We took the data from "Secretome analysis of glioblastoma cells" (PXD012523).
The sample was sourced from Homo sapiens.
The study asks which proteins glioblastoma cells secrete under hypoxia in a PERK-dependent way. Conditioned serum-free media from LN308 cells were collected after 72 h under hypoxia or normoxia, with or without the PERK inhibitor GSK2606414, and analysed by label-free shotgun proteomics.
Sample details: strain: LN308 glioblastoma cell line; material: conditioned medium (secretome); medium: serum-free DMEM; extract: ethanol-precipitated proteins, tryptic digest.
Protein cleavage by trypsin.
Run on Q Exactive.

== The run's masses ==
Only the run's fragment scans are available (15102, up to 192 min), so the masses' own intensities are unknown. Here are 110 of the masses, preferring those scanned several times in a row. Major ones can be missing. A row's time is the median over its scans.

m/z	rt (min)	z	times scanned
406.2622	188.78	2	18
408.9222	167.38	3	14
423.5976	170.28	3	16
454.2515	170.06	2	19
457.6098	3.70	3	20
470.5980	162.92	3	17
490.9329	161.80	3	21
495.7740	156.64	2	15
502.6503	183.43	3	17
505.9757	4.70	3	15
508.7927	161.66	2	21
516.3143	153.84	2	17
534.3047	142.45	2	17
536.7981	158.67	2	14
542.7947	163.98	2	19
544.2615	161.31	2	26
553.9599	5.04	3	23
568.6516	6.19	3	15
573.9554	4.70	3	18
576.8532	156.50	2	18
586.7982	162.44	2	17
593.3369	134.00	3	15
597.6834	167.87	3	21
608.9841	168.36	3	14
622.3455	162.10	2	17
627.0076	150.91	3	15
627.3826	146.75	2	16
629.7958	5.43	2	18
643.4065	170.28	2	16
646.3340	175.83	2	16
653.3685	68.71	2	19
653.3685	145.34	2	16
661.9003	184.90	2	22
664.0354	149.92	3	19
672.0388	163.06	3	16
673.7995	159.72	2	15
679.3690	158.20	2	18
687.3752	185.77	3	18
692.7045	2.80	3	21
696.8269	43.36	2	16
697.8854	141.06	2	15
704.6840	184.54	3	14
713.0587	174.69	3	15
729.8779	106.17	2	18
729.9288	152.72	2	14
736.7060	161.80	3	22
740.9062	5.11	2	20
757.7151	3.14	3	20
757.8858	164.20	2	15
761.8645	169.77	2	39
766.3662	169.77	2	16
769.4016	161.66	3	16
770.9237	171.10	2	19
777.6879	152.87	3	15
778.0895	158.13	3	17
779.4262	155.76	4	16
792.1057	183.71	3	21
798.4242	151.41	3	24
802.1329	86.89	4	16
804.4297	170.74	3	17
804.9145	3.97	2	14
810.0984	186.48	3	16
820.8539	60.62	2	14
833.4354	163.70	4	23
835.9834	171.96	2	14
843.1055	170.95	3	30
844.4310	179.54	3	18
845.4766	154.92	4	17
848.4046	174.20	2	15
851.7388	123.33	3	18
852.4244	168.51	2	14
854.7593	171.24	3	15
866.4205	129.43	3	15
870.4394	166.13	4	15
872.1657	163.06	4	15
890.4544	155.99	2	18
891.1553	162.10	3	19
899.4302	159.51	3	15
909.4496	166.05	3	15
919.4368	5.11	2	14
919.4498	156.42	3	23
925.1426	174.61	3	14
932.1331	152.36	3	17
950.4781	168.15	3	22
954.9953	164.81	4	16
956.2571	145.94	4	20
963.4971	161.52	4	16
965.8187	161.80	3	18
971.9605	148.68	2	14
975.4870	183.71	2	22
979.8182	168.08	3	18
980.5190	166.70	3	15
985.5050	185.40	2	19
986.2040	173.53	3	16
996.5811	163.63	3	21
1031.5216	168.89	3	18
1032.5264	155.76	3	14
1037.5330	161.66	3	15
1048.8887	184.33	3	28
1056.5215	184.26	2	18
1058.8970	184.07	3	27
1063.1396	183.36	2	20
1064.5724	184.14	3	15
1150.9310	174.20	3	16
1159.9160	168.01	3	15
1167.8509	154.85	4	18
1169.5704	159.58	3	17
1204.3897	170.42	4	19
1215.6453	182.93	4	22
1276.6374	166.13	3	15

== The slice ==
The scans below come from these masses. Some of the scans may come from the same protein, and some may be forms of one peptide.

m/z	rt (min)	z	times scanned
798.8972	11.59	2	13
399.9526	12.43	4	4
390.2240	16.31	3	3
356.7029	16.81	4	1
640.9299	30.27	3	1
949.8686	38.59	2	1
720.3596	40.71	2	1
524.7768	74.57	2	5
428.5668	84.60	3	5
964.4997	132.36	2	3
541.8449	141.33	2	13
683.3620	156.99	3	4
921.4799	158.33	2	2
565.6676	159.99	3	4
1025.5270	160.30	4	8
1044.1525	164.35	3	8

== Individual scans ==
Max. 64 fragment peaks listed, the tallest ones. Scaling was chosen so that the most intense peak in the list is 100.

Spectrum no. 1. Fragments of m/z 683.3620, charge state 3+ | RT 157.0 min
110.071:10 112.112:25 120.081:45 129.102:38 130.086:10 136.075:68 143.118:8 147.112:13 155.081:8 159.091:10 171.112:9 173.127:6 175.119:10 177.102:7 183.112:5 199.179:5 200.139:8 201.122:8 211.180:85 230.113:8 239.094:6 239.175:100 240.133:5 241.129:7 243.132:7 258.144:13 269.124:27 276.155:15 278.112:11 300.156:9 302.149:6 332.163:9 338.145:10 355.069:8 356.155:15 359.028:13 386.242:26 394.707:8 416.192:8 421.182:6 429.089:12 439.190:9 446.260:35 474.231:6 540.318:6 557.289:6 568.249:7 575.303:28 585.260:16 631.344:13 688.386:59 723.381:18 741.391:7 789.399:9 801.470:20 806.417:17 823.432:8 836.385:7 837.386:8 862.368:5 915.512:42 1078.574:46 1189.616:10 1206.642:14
Annotation:
147.112,y1
276.155,y2
446.260,y4
575.303,y5
688.386,y6
801.470,y7
915.512,y8
1078.574,y9
1206.642,y10
239.175,b2
386.242,b3
540.318,b5
741.391,b7
129.102,y1-H2O
130.086,y1-NH3
258.144,y2-H2O
557.289,y5-H2O
1189.616,y10-NH3
723.381,b7-H2O
211.180,a2
143.118,int GL-CO
155.081,int PG
171.112,int GL
230.113,int TQ
243.132,int LE
269.124,int PGN
278.112,int YN
300.156,int LEG
302.149,int FPG
356.155,int PGNS
416.192,int FPGN
585.260,int PGNSTQ
120.081,imm F
136.075,imm Y
Likeliest peptide: [+26.0157]-VLFPGNSTQYNILEGLEK
How sure: 0.85
Competing matches: other 0.15
Source protein: Microtubule-associated protein 1B (MAP1B, P46821)

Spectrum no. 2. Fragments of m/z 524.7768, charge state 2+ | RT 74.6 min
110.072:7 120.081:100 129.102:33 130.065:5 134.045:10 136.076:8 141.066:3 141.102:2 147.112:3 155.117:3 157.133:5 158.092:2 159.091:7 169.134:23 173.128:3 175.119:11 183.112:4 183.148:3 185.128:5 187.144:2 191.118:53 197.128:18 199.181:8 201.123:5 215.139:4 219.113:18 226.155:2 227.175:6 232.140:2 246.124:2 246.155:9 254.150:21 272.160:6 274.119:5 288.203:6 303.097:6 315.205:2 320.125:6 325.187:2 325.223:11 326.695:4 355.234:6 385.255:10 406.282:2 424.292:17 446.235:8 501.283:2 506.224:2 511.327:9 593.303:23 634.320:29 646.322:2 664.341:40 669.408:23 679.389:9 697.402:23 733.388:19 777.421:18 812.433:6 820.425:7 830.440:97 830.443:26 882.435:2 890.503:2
Annotation:
134.045,y1
320.125,y2
506.224,y4
634.320,y5
733.388,y6
830.440,y7
219.113,b2
812.433,y7-H2O
191.118,a2
169.134,int PV-CO
197.128,int PV
246.124,int SW-CO
274.119,int SW
315.205,int KVS
325.223,int PVK
424.292,int PVKV
501.283,int KVSW
511.327,int PVKVS
697.402,int PVKVSW
120.081,imm F
159.091,imm W
Likeliest peptide: FAPVKVSWD
How sure: 0.99
Source protein: Putative phospholipase B-like 2 (PLBD2, Q8NHP8)

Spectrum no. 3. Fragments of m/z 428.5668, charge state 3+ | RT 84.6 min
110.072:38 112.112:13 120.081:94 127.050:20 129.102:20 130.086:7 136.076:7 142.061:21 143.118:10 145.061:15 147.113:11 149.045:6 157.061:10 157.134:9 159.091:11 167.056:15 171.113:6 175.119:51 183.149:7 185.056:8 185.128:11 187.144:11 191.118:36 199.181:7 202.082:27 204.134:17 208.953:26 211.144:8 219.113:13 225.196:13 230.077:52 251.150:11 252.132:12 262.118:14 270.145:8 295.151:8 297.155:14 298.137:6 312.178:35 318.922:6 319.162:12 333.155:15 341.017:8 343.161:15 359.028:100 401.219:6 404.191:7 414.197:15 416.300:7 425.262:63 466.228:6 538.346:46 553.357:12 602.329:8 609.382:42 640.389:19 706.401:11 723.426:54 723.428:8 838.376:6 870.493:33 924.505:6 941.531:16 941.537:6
Annotation:
175.119,y1
312.178,y2
425.262,y3
538.346,y4
609.382,y5
723.426,y6
870.493,y7
941.531,y8
230.077,b2
343.161,b3
414.197,b4
295.151,y2-NH3
706.401,y6-NH3
924.505,y8-NH3
145.061,a1
202.082,a2
143.118,int GL-CO
157.134,int LA-CO
171.113,int GL
185.128,int LA
191.118,int AF-CO
219.113,int AF
251.150,int IH
262.118,int FN
333.155,int AFN
404.191,int AFNA
110.072,imm H
120.081,imm F
Likeliest peptide: [+57.0215]-DGLAFNALIHR
How sure: 0.70
Competing matches: other 0.30
Source protein: Alpha-actinin-4 (ACTN4, O43707) (or a close relative), if the peptide is right

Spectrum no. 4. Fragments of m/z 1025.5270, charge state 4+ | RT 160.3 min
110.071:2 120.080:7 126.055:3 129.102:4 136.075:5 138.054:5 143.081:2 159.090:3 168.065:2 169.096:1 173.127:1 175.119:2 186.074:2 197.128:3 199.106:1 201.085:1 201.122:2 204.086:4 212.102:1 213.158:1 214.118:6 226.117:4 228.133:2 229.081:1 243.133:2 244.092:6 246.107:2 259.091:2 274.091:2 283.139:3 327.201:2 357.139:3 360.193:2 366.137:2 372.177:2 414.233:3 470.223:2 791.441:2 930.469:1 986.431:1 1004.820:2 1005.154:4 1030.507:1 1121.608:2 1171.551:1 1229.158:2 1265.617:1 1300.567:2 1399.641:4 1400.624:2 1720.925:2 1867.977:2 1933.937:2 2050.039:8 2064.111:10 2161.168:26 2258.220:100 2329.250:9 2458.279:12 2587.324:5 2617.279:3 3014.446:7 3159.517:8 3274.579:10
Annotation:
175.119,y1
1030.507,y8
1720.925,y15
1867.977,y16
2064.111,y18
2161.168,y19
2258.220,y20
2329.250,y21
2458.279,y22
2587.324,y23
143.081,b2
214.118,b3
327.201,b4
414.233,b5
1300.567,b12
1399.641,b13
2050.039,parent^2
169.096,int AP
173.127,int LS-CO
197.128,int PV
201.085,int EA
201.122,int LS
212.102,int PGG
213.158,int VL
228.133,int GGL
243.133,int LE
259.091,int EE
372.177,int LEE
120.080,imm F
159.090,imm W
Likeliest peptide: AAALSPEDETWEVLEEAPPPVFPLRPGGLPGLC[+57.0215]EWLR
How sure: 0.90
Source protein: Immunity-related GTPase family Q protein (IRGQ, Q8WZA9)

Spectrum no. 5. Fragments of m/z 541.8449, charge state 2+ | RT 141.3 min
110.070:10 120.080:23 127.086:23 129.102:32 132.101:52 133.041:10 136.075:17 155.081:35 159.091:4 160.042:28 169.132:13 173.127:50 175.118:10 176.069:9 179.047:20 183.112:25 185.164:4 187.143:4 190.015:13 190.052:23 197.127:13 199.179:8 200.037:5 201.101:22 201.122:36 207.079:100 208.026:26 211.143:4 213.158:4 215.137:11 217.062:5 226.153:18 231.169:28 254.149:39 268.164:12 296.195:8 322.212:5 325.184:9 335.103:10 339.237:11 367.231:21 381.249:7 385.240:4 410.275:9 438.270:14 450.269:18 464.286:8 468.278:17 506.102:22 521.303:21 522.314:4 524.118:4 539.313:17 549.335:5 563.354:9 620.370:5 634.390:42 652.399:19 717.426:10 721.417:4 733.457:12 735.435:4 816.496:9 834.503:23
Annotation:
132.101,y1
231.169,y2
155.081,b2
254.149,b3
367.231,b4
438.270,b5
539.313,b6
652.399,b7
213.158,y2-H2O
521.303,b6-H2O
634.390,b7-H2O
733.457,b8-H2O
834.503,b9-H2O
127.086,a2
226.153,a3
339.237,a4
410.275,a5
381.249,int PVIA
385.240,int VIAT
Likeliest peptide: GPVIATIVTVL
How sure: 0.99
Source protein: Sushi domain-containing protein 5 (SUSD5, O60279)

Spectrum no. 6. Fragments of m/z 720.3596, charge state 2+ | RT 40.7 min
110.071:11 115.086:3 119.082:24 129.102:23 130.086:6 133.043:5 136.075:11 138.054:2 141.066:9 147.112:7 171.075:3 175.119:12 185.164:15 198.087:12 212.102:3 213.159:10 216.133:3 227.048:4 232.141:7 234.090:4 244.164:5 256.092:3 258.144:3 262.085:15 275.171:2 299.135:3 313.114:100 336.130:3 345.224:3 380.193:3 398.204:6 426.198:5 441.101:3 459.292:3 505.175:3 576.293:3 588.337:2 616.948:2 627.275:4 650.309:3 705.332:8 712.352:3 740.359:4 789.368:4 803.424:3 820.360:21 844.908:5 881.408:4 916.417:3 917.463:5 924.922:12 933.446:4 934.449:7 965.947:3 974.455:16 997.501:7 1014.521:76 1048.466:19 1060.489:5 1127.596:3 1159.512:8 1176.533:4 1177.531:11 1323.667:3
Annotation:
147.112,y1
275.171,y2
459.292,y4
588.337,y5
803.424,y7
917.463,y8
1014.521,y9
1127.596,y10
141.066,b2
198.087,b3
313.114,b4
426.198,b5
129.102,y1-H2O
130.086,y1-NH3
258.144,y2-NH3
997.501,y9-NH3
398.204,a5
212.102,int PN
299.135,int PNS
627.275,int PNSQEA
Likeliest peptide: [+26.0157]-GGGDLPNSQEALQK
How sure: 0.90
Source protein: Putative hydrolase DDAH2 (DDAH2, O95865)

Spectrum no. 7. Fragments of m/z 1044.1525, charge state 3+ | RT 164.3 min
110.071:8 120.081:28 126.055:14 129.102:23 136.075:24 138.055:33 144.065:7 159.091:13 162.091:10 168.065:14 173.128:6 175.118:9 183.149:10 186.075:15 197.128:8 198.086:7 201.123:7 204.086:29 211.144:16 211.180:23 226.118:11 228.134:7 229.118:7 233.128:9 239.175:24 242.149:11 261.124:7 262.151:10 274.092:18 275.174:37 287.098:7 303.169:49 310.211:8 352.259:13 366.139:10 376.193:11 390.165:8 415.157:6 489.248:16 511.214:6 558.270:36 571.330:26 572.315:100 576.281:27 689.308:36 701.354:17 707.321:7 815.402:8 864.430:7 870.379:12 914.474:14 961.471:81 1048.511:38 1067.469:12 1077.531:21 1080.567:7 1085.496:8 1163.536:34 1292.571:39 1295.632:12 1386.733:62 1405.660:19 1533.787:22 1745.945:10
Annotation:
175.118,y1
262.151,y2
376.193,y3
572.315,y5
701.354,y6
864.430,y7
961.471,y8
1048.511,y9
1163.536,y10
1292.571,y11
1405.660,y12
303.169,b2
489.248,b3
576.281,b4
707.321,b5
870.379,b6
558.270,b4-H2O
689.308,b5-H2O
1067.469,b8-H2O
275.174,a2
173.128,int SL-CO
197.128,int PV
201.123,int SL
229.118,int DL
233.128,int PY-CO
242.149,int LQ
261.124,int PY
287.098,int GND
390.165,int PYE
415.157,int QGND
136.075,imm Y
159.091,imm W
Likeliest peptide: [+26.0157]-IYWSMYQSLQGNDLLEDSPYEPVNSR
How sure: 0.90
Source protein: GDNF family receptor alpha-1 (GFRA1, P56159)

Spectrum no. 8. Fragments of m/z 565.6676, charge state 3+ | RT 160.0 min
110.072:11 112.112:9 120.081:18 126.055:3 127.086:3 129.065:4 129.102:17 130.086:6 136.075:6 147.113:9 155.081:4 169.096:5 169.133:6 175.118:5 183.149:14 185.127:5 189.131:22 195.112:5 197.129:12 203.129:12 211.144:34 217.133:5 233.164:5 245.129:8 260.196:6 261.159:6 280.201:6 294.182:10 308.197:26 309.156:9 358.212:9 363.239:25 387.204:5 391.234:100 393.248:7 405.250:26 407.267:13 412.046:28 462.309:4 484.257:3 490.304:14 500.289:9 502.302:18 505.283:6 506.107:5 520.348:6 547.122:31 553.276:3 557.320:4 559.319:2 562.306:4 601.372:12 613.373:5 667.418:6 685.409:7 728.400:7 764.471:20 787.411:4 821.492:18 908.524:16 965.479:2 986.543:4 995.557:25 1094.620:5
Annotation:
147.113,y1
260.196,y2
407.267,y3
520.348,y4
667.418,y5
764.471,y6
821.492,y7
908.524,y8
995.557,y9
1094.620,y10
211.144,b2
308.197,b3
405.250,b4
502.302,b5
601.372,b6
129.102,y1-H2O
130.086,y1-NH3
112.112,a1
183.149,a2
280.201,a3
127.086,int GP-CO
155.081,int GP
169.096,int AP
169.133,int PV-CO
195.112,int PP
197.129,int PV
217.133,int PF-CO
233.164,int FL-CO
245.129,int PF
261.159,int FL
294.182,int PPV
358.212,int PFL
391.234,int PPPV
393.248,int PPVV
490.304,int PPPVV
505.283,int PFLF
120.081,imm F
Likeliest peptide: [+26.0157]-IAPPPVVSSGPFLFIK
How sure: 0.90
Source protein: Neuropilin-1 (NRP1, O14786)

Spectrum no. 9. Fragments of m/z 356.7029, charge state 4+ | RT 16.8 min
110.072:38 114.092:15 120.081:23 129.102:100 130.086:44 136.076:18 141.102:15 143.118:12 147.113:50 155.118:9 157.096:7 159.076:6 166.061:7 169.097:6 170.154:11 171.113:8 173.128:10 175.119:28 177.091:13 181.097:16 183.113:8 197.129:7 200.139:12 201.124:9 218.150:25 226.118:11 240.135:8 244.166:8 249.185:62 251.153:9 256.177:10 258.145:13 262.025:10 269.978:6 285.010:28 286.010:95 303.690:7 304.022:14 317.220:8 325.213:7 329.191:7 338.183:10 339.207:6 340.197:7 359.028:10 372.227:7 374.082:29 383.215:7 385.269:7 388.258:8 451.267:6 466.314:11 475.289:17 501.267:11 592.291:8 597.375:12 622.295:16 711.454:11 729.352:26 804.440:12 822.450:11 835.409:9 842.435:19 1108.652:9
Annotation:
147.113,y1
218.150,y2
317.220,y3
388.258,y4
475.289,y5
1108.652,y11
201.124,b2
129.102,y1-H2O
130.086,y1-NH3
200.139,y2-H2O
183.113,b2-H2O
173.128,a2
240.135,int SAV-H2O
258.145,int SAV
110.072,imm H
Likeliest peptide: VTDHGKPTLSAVAK
How sure: 0.99
Source protein: Protocadherin-17 (PCDH17, O14917)

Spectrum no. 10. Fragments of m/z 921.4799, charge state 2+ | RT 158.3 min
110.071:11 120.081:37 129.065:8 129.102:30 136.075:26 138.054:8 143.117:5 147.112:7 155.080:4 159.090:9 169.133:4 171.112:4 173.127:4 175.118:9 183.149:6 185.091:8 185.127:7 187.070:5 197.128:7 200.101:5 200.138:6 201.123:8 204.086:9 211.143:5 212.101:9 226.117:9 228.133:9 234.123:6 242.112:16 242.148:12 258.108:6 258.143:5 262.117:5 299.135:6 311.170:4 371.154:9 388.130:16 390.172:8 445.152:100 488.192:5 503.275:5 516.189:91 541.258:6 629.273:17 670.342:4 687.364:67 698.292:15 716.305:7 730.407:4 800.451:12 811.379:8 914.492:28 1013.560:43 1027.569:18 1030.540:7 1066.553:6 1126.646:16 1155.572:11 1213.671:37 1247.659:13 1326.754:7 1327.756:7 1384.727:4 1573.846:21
Annotation:
147.112,y1
687.364,y6
800.451,y7
914.492,y8
1013.560,y9
1126.646,y10
1213.671,y11
1326.754,y12
388.130,b3
445.152,b4
516.189,b5
629.273,b6
716.305,b7
1155.572,b11
129.102,y1-H2O
258.143,y2-H2O
670.342,y6-NH3
698.292,b7-H2O
811.379,b8-H2O
488.192,a5
129.065,int GA
173.127,int LS-CO
183.149,int LP-CO
185.091,int PS
185.127,int AL
200.138,int NL-CO
201.123,int LS
211.143,int LP
228.133,int NL
242.148,int GAL
299.135,int PSN
541.258,int PSNLE
120.081,imm F
1327.756,y12 iso1
Likeliest peptide: C[+39.9949]PFGALSIVNLPSNLEK
How sure: 0.70
Competing matches: other 0.30
Source protein: ATP-binding cassette sub-family E member 1 (ABCE1, P61221), if the peptide is right

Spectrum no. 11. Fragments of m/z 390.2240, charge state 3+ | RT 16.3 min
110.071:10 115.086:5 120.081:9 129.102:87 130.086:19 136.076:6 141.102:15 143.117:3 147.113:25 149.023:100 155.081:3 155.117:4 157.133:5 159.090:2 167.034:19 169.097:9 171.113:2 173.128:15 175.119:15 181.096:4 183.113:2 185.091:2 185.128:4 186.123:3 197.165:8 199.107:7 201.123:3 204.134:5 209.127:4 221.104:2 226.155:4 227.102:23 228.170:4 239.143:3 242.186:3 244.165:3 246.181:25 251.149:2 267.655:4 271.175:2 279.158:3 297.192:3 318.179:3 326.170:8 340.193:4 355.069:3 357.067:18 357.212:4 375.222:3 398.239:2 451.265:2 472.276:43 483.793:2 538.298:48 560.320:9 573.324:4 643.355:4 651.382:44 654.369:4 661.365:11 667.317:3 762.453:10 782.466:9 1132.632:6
Annotation:
147.113,y1
246.181,y2
375.222,y3
472.276,y4
573.324,y5
169.097,b2
297.192,b3
129.102,y1-H2O
130.086,y1-NH3
228.170,y2-H2O
357.212,y3-H2O
239.143,b5-H2O^2
340.193,b7-H2O^2
141.102,a2
326.170,int PEV
398.239,int AKPT
Likeliest peptide: [+26.0157]-AAKPTTTPEVK
How sure: 0.80
Competing matches: other 0.20
Source protein: Microtubule-associated protein 1B (MAP1B, P46821), if the peptide is right

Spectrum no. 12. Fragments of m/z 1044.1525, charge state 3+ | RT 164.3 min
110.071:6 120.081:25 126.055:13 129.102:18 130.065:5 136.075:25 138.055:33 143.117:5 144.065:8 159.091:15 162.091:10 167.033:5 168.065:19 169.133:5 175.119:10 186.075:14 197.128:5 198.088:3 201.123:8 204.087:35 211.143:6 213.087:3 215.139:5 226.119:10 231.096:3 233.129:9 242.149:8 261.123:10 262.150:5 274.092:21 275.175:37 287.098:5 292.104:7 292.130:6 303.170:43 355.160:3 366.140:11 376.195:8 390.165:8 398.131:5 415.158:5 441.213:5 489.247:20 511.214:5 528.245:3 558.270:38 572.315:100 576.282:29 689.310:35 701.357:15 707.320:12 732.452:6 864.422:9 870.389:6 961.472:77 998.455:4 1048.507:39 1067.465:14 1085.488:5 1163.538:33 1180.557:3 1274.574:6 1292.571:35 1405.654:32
The same precursor as scan 7 and at about the same time. Shared peaks include that scan's y5, y6, y7, y8, y9, y10, y11 and y12.
Annotation:
175.119,y1
262.150,y2
376.195,y3
572.315,y5
701.357,y6
864.422,y7
961.472,y8
1048.507,y9
1163.538,y10
1292.571,y11
1405.654,y12
303.170,b2
489.247,b3
576.282,b4
707.320,b5
870.389,b6
998.455,b7
1085.488,b8
1274.574,y11-H2O
558.270,b4-H2O
689.310,b5-H2O
1067.465,b8-H2O
1180.557,b9-H2O
275.175,a2
169.133,int PV-CO
197.128,int PV
201.123,int SL
233.129,int PY-CO
242.149,int LQ
261.123,int PY
287.098,int GND
292.130,int YQ
390.165,int PYE
415.158,int QGND
136.075,imm Y
159.091,imm W
Likeliest peptide: [+26.0157]-IYWSMYQSLQGNDLLEDSPYEPVNSR
How sure: 0.90
Source protein: GDNF family receptor alpha-1 (GFRA1, P56159)

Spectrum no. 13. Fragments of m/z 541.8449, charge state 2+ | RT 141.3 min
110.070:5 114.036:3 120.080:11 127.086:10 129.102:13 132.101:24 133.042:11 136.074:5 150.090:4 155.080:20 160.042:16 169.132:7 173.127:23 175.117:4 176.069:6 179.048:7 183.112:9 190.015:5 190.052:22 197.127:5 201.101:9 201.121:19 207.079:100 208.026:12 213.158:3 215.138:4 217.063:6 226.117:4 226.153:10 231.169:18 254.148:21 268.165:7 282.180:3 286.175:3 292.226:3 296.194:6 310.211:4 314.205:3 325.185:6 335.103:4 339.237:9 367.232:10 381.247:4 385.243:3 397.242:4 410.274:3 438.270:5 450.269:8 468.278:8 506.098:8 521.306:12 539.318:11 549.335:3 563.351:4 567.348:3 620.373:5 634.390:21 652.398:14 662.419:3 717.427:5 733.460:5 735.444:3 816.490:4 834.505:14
Same precursor as scan 5 and at about the same time. Shared peaks include that scan's b2, b3, b4, b5, b6, b7, y1 and y2.
Annotation:
132.101,y1
231.169,y2
155.080,b2
254.148,b3
367.232,b4
438.270,b5
539.318,b6
652.398,b7
213.158,y2-H2O
314.205,y3-H2O
521.306,b6-H2O
634.390,b7-H2O
733.460,b8-H2O
834.505,b9-H2O
127.086,a2
226.153,a3
339.237,a4
410.274,a5
268.165,int IAT-H2O
286.175,int IAT
310.211,int PVI
381.247,int PVIA
385.243,int VIAT
Likeliest peptide: GPVIATIVTVL
How sure: 0.99
Source protein: Sushi domain-containing protein 5 (SUSD5, O60279)

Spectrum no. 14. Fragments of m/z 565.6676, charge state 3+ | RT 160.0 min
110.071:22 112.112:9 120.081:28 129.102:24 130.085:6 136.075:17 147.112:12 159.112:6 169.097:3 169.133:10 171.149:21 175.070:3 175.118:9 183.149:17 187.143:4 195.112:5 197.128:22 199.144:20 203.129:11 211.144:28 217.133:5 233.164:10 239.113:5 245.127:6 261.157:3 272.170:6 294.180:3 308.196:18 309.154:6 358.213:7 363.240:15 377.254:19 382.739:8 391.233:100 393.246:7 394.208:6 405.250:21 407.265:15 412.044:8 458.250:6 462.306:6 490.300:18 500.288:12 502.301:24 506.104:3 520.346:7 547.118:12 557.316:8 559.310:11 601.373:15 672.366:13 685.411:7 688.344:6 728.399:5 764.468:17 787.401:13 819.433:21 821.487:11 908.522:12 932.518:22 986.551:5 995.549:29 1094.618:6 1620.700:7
The same precursor as scan 8 and at about the same time. Recurring here: scan 8's y1, y3, y4, y6, y7, y8, y9 and y10.
Annotation:
147.112,y1
407.265,y3
520.346,y4
764.468,y6
382.739,y6^2
821.487,y7
908.522,y8
995.549,y9
1094.618,y10
211.144,b2
308.196,b3
405.250,b4
502.301,b5
601.373,b6
129.102,y1-H2O
130.085,y1-NH3
112.112,a1
183.149,a2
377.254,a4
294.180,int PPV
358.213,int PFL
391.233,int PPPV
393.246,int PPVV
490.300,int PPPVV
120.081,imm F
Likeliest peptide: [+26.0157]-IAPPPVVSSGPFLFIK
How sure: 0.90
Source protein: Neuropilin-1 (NRP1, O14786)

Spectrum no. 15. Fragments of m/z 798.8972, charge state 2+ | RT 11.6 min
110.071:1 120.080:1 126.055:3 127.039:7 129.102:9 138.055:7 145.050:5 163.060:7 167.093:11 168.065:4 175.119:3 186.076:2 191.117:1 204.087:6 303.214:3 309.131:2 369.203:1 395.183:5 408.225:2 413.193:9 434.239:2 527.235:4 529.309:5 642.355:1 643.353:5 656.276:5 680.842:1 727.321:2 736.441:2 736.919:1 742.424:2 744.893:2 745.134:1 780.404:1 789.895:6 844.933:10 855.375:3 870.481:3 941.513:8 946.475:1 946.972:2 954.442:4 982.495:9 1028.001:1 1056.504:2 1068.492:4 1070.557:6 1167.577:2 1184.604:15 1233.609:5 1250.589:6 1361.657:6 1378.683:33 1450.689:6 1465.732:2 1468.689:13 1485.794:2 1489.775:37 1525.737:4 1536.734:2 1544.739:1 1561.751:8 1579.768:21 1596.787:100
Annotation:
303.214,y2
529.309,y4
643.353,y5
742.424,y6
870.481,y7
941.513,y8
1070.557,y9
1184.604,y10
1378.683,y11
1525.737,y12
413.193,b3
527.235,b4
656.276,b5
727.321,b6
855.375,b7
954.442,b8
1068.492,b9
1450.689,b12
129.102,y1-H2O
1167.577,y10-NH3
1361.657,y11-NH3
680.842,y11-H2O^2
395.183,b3-H2O
191.117,a2
789.895,parent-H2O^2
1596.787,parent
110.071,imm H
120.080,imm F
Likeliest peptide: AFH[+57.0215]NEAQVNPERK
How sure: 0.90
Source protein: T-complex protein 1 subunit alpha (TCP1, P17987)

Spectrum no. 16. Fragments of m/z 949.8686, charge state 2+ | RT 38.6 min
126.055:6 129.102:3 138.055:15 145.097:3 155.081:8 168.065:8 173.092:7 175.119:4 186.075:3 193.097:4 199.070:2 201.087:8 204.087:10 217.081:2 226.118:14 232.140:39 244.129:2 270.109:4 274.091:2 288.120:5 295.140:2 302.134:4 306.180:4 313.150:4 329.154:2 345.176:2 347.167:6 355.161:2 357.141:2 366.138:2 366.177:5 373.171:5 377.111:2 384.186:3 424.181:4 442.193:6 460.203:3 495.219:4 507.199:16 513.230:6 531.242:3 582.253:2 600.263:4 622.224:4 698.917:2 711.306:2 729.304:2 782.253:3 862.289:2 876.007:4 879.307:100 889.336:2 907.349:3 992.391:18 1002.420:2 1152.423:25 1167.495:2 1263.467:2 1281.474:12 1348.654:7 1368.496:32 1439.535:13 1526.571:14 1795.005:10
Annotation:
175.119,y1
232.140,y2
347.167,y3
507.199,y4
622.224,y5
782.253,y6
879.307,y7
992.391,y8
1152.423,y9
1281.474,y10
1368.496,y11
1439.535,y12
1526.571,y13
173.092,b2
244.129,b3
373.171,b4
460.203,b5
531.242,b6
907.349,b9
329.154,y3-H2O
862.289,y7-NH3
155.081,b2-H2O
226.118,b3-H2O
355.161,b4-H2O
442.193,b5-H2O
513.230,b6-H2O
600.263,b7-H2O
729.304,b8-H2O
889.336,b9-H2O
1002.420,b10-H2O
145.097,a2
345.176,a4
199.070,int ES-H2O
201.087,int AE
217.081,int ES
270.109,int AES-H2O
288.120,int AES
302.134,int TAE
377.111,int SEC[+57.0215]
Likeliest peptide: ATAESASEC[+57.0215]LPC[+57.0215]DC[+57.0215]N[+0.9840]GR
How sure: 0.99
Source protein: Laminin subunit gamma-1 (LAMC1, P11047)

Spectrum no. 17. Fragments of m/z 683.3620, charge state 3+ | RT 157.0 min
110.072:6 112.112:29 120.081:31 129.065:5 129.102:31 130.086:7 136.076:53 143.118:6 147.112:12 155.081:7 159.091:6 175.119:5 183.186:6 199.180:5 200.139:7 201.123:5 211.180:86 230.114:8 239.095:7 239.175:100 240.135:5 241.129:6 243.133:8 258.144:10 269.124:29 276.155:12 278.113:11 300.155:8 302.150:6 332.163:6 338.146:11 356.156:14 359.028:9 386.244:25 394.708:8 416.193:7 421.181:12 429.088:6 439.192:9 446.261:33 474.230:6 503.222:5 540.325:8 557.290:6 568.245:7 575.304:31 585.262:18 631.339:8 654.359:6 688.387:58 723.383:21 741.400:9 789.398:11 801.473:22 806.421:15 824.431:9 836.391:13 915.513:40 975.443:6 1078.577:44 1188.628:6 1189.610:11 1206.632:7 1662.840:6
The same precursor as scan 1 and at about the same time. The peaks in common include scan 1's y2, y4, y5, y6, y7, y8, y9 and y10.
Annotation:
147.112,y1
276.155,y2
446.261,y4
575.304,y5
688.387,y6
801.473,y7
915.513,y8
1078.577,y9
1206.632,y10
1662.840,y15
239.175,b2
386.244,b3
654.359,b6
741.400,b7
129.102,y1-H2O
130.086,y1-NH3
258.144,y2-H2O
557.290,y5-H2O
1188.628,y10-H2O
1189.610,y10-NH3
723.383,b7-H2O
824.431,b8-H2O
211.180,a2
155.081,int PG
230.114,int TQ
243.133,int LE
269.124,int PGN
278.113,int YN
300.155,int LEG
302.150,int FPG
356.156,int PGNS
416.193,int FPGN
585.262,int PGNSTQ
120.081,imm F
136.076,imm Y
Likeliest peptide: [+26.0157]-VLFPGNSTQYNILEGLEK
How sure: 0.85
Competing matches: other 0.15
Source protein: Microtubule-associated protein 1B (MAP1B, P46821)

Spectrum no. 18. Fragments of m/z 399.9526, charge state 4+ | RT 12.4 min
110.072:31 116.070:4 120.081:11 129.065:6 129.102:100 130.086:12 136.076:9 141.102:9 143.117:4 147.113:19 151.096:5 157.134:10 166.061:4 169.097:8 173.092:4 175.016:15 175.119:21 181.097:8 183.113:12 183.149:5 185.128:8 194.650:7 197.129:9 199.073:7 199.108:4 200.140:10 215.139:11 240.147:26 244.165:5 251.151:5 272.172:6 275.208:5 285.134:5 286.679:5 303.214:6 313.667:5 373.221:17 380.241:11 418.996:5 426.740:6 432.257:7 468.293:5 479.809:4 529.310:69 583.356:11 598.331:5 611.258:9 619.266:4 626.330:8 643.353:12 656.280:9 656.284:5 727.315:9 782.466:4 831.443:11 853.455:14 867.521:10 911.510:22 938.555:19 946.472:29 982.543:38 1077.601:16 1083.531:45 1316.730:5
The same neutral mass as scan 15, in a different charge state. A modification may sit on another residue here, which would move the fragments between the two sites. Recurring here: that scan's b5, b6, y2, y4 and y5.
Annotation:
147.113,y1
303.214,y2
432.257,y3
529.310,y4
643.353,y5
129.065,b1
656.280,b5
727.315,b6
129.102,y1-H2O
130.086,y1-NH3
626.330,y5-NH3
313.667,y5-NH3^2
853.455,y7-NH3
426.740,y7-H2O^2
110.072,imm H
120.081,imm F
Likeliest peptide: [+57.0215]-AFHNEAQVNPERK
How sure: 0.70
Competing matches: AFH[+57.0215]NEAQVNPERK 0.15; other 0.15
Source protein: T-complex protein 1 subunit alpha (TCP1, P17987)

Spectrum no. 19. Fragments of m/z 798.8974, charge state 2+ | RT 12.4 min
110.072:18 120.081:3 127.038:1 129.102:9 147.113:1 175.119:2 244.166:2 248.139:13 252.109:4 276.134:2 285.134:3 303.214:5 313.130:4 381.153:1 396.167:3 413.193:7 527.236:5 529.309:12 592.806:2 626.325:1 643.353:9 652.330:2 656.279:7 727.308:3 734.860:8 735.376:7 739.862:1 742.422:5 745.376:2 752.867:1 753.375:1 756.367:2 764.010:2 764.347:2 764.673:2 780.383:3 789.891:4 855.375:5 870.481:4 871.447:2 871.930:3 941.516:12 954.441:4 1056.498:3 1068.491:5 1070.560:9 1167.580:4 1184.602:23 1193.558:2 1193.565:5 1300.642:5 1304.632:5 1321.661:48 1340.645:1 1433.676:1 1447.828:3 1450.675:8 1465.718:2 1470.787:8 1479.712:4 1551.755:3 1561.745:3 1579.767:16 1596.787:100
Same precursor as scan 15. A modification may sit on another residue here, which would move the fragments between the two sites. The peaks in common include that scan's y2, y4, y5, y6, y7, y8, y9 and y10.
Annotation:
147.113,y1
303.214,y2
529.309,y4
643.353,y5
742.422,y6
870.481,y7
941.516,y8
1070.560,y9
1184.602,y10
592.806,y10^2
1321.661,y11
276.134,b2
413.193,b3
527.236,b4
656.279,b5
855.375,b7
954.441,b8
1068.491,b9
1450.675,b12
129.102,y1-H2O
626.325,y5-NH3
1167.580,y10-NH3
1304.632,y11-NH3
652.330,y11-H2O^2
248.139,a2
789.891,parent-H2O^2
1596.787,parent
252.109,int HN
285.134,int FH
381.153,int HNE
110.072,imm H
120.081,imm F
Likeliest peptide: [+57.0215]-AFHNEAQVNPERK
How sure: 0.70
Competing matches: other 0.30
Source protein: T-complex protein 1 subunit alpha (TCP1, P17987), if the peptide is right

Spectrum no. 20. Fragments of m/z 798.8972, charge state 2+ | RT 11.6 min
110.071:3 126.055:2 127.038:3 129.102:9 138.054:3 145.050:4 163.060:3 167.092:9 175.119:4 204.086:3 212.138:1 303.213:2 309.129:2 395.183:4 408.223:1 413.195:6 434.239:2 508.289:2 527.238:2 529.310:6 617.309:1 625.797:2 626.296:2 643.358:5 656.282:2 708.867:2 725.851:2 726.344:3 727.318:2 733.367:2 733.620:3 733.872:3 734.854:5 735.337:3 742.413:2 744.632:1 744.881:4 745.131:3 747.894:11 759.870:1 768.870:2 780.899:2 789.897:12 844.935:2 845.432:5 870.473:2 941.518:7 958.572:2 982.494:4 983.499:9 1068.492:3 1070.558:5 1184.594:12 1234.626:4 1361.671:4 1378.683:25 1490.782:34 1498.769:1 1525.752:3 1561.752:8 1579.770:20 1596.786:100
The same precursor as scan 15 and at about the same time. Recurring here: scan 15's y5, y6, y7, y8, y9, y10, y11 and y12.
Annotation:
303.213,y2
529.310,y4
643.358,y5
742.413,y6
870.473,y7
941.518,y8
1070.558,y9
1184.594,y10
1378.683,y11
1525.752,y12
413.195,b3
527.238,b4
656.282,b5
727.318,b6
1068.492,b9
725.851,b12^2
129.102,y1-H2O
1361.671,y11-NH3
395.183,b3-H2O
789.897,parent-H2O^2
1596.786,parent
110.071,imm H
Likeliest peptide: AFH[+57.0215]NEAQVNPERK
How sure: 0.90
Source protein: T-complex protein 1 subunit alpha (TCP1, P17987)

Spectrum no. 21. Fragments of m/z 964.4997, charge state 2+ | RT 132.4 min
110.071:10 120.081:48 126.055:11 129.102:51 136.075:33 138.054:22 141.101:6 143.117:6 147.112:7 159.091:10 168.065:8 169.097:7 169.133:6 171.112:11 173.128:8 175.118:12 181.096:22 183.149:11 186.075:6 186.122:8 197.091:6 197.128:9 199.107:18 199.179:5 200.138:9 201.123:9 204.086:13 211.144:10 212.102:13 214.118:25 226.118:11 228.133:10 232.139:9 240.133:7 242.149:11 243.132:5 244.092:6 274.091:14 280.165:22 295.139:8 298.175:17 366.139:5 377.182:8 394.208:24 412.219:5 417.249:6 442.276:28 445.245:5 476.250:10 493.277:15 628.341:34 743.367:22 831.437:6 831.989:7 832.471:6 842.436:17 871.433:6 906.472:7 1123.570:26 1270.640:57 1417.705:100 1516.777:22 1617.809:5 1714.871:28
Annotation:
175.118,y1
232.139,y2
442.276,y4
628.341,y6
743.367,y7
842.436,y8
1123.570,y11
1270.640,y12
1417.705,y13
1516.777,y14
1617.809,y15
1714.871,y16
214.118,b2
412.219,b4
197.091,b2-NH3
394.208,b4-H2O
493.277,b5-H2O
186.122,a2
143.117,int AV-CO
171.112,int AV
173.128,int TV-CO
181.096,int PT-H2O
183.149,int PL-CO
199.107,int PT
201.123,int TV
211.144,int PL
212.102,int NP
280.165,int PTV-H2O
298.175,int PTV
445.245,int PTVF
120.081,imm F
Likeliest peptide: VNPTVFFD[-18.0106]IAVDGEPLGR
How sure: 0.85
Competing matches: other 0.15
Source protein: Peptidyl-prolyl cis-trans isomerase A (PPIA, P62937)

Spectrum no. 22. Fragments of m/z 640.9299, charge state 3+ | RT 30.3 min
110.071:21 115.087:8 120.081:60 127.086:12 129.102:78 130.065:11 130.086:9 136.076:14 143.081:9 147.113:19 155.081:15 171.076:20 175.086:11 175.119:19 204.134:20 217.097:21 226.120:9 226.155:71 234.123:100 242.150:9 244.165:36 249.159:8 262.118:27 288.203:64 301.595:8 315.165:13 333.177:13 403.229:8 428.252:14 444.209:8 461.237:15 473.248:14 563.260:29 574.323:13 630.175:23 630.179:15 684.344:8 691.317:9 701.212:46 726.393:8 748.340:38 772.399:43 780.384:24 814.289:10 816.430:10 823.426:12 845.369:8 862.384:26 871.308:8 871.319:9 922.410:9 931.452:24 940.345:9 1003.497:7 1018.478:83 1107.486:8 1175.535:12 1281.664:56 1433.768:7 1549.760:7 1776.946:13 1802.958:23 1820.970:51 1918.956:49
Annotation:
175.119,y1
288.203,y2
403.229,y3
563.260,y4
691.317,y5
748.340,y6
862.384,y7
1107.486,y10
630.175,b4
701.212,b5
814.289,b6
871.319,b7
940.345,b8-H2O
242.150,int ALG
110.071,imm H
Likeliest peptide: C[+57.0215]DC[+57.0215]H[+57.0215]ALGSTNGQC[+57.0215]DIR
How sure: 0.45
Competing matches: [+57.0215]-C[+57.0215]DC[+57.0215]HALGSTNGQC[+57.0215]DIR 0.25; other 0.30
Source protein: Laminin subunit gamma-1 (LAMC1, P11047), if the peptide is right

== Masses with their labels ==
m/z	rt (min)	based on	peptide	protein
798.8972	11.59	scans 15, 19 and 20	AFH[+57.0215]NEAQVNPERK	TCP1
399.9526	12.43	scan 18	[+57.0215]-AFHNEAQVNPERK (site uncertain)	TCP1
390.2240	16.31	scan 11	[+26.0157]-AAKPTTTPEVK (uncertain)	MAP1B, if the peptide is right
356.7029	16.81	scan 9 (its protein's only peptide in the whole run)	VTDHGKPTLSAVAK	PCDH17 (rests on one peptide)
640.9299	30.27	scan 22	C[+57.0215]DC[+57.0215]H[+57.0215]ALGSTNGQC[+57.0215]DIR (only a guess)	LAMC1, if the peptide is right
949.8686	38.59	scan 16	ATAESASEC[+57.0215]LPC[+57.0215]DC[+57.0215]N[+0.9840]GR	LAMC1
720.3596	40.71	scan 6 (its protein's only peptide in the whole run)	[+26.0157]-GGGDLPNSQEALQK	DDAH2 (rests on one peptide)
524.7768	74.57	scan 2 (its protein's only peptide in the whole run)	FAPVKVSWD	PLBD2 (rests on one peptide)
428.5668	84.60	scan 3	[+57.0215]-DGLAFNALIHR (uncertain)	ACTN4 (or a close relative), if the peptide is right
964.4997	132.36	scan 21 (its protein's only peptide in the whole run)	VNPTVFFD[-18.0106]IAVDGEPLGR	PPIA (rests on one peptide)
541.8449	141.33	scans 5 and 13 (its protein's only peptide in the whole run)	GPVIATIVTVL	SUSD5 (rests on one peptide)
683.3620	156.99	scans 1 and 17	[+26.0157]-VLFPGNSTQYNILEGLEK	MAP1B
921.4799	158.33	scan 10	C[+39.9949]PFGALSIVNLPSNLEK (uncertain)	ABCE1, if the peptide is right
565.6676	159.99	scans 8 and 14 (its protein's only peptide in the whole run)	[+26.0157]-IAPPPVVSSGPFLFIK	NRP1 (rests on one peptide)
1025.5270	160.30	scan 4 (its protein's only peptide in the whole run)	AAALSPEDETWEVLEEAPPPVFPLRPGGLPGLC[+57.0215]EWLR	IRGQ (rests on one peptide)
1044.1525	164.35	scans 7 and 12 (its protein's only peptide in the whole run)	[+26.0157]-IYWSMYQSLQGNDLLEDSPYEPVNSR	GFRA1 (rests on one peptide)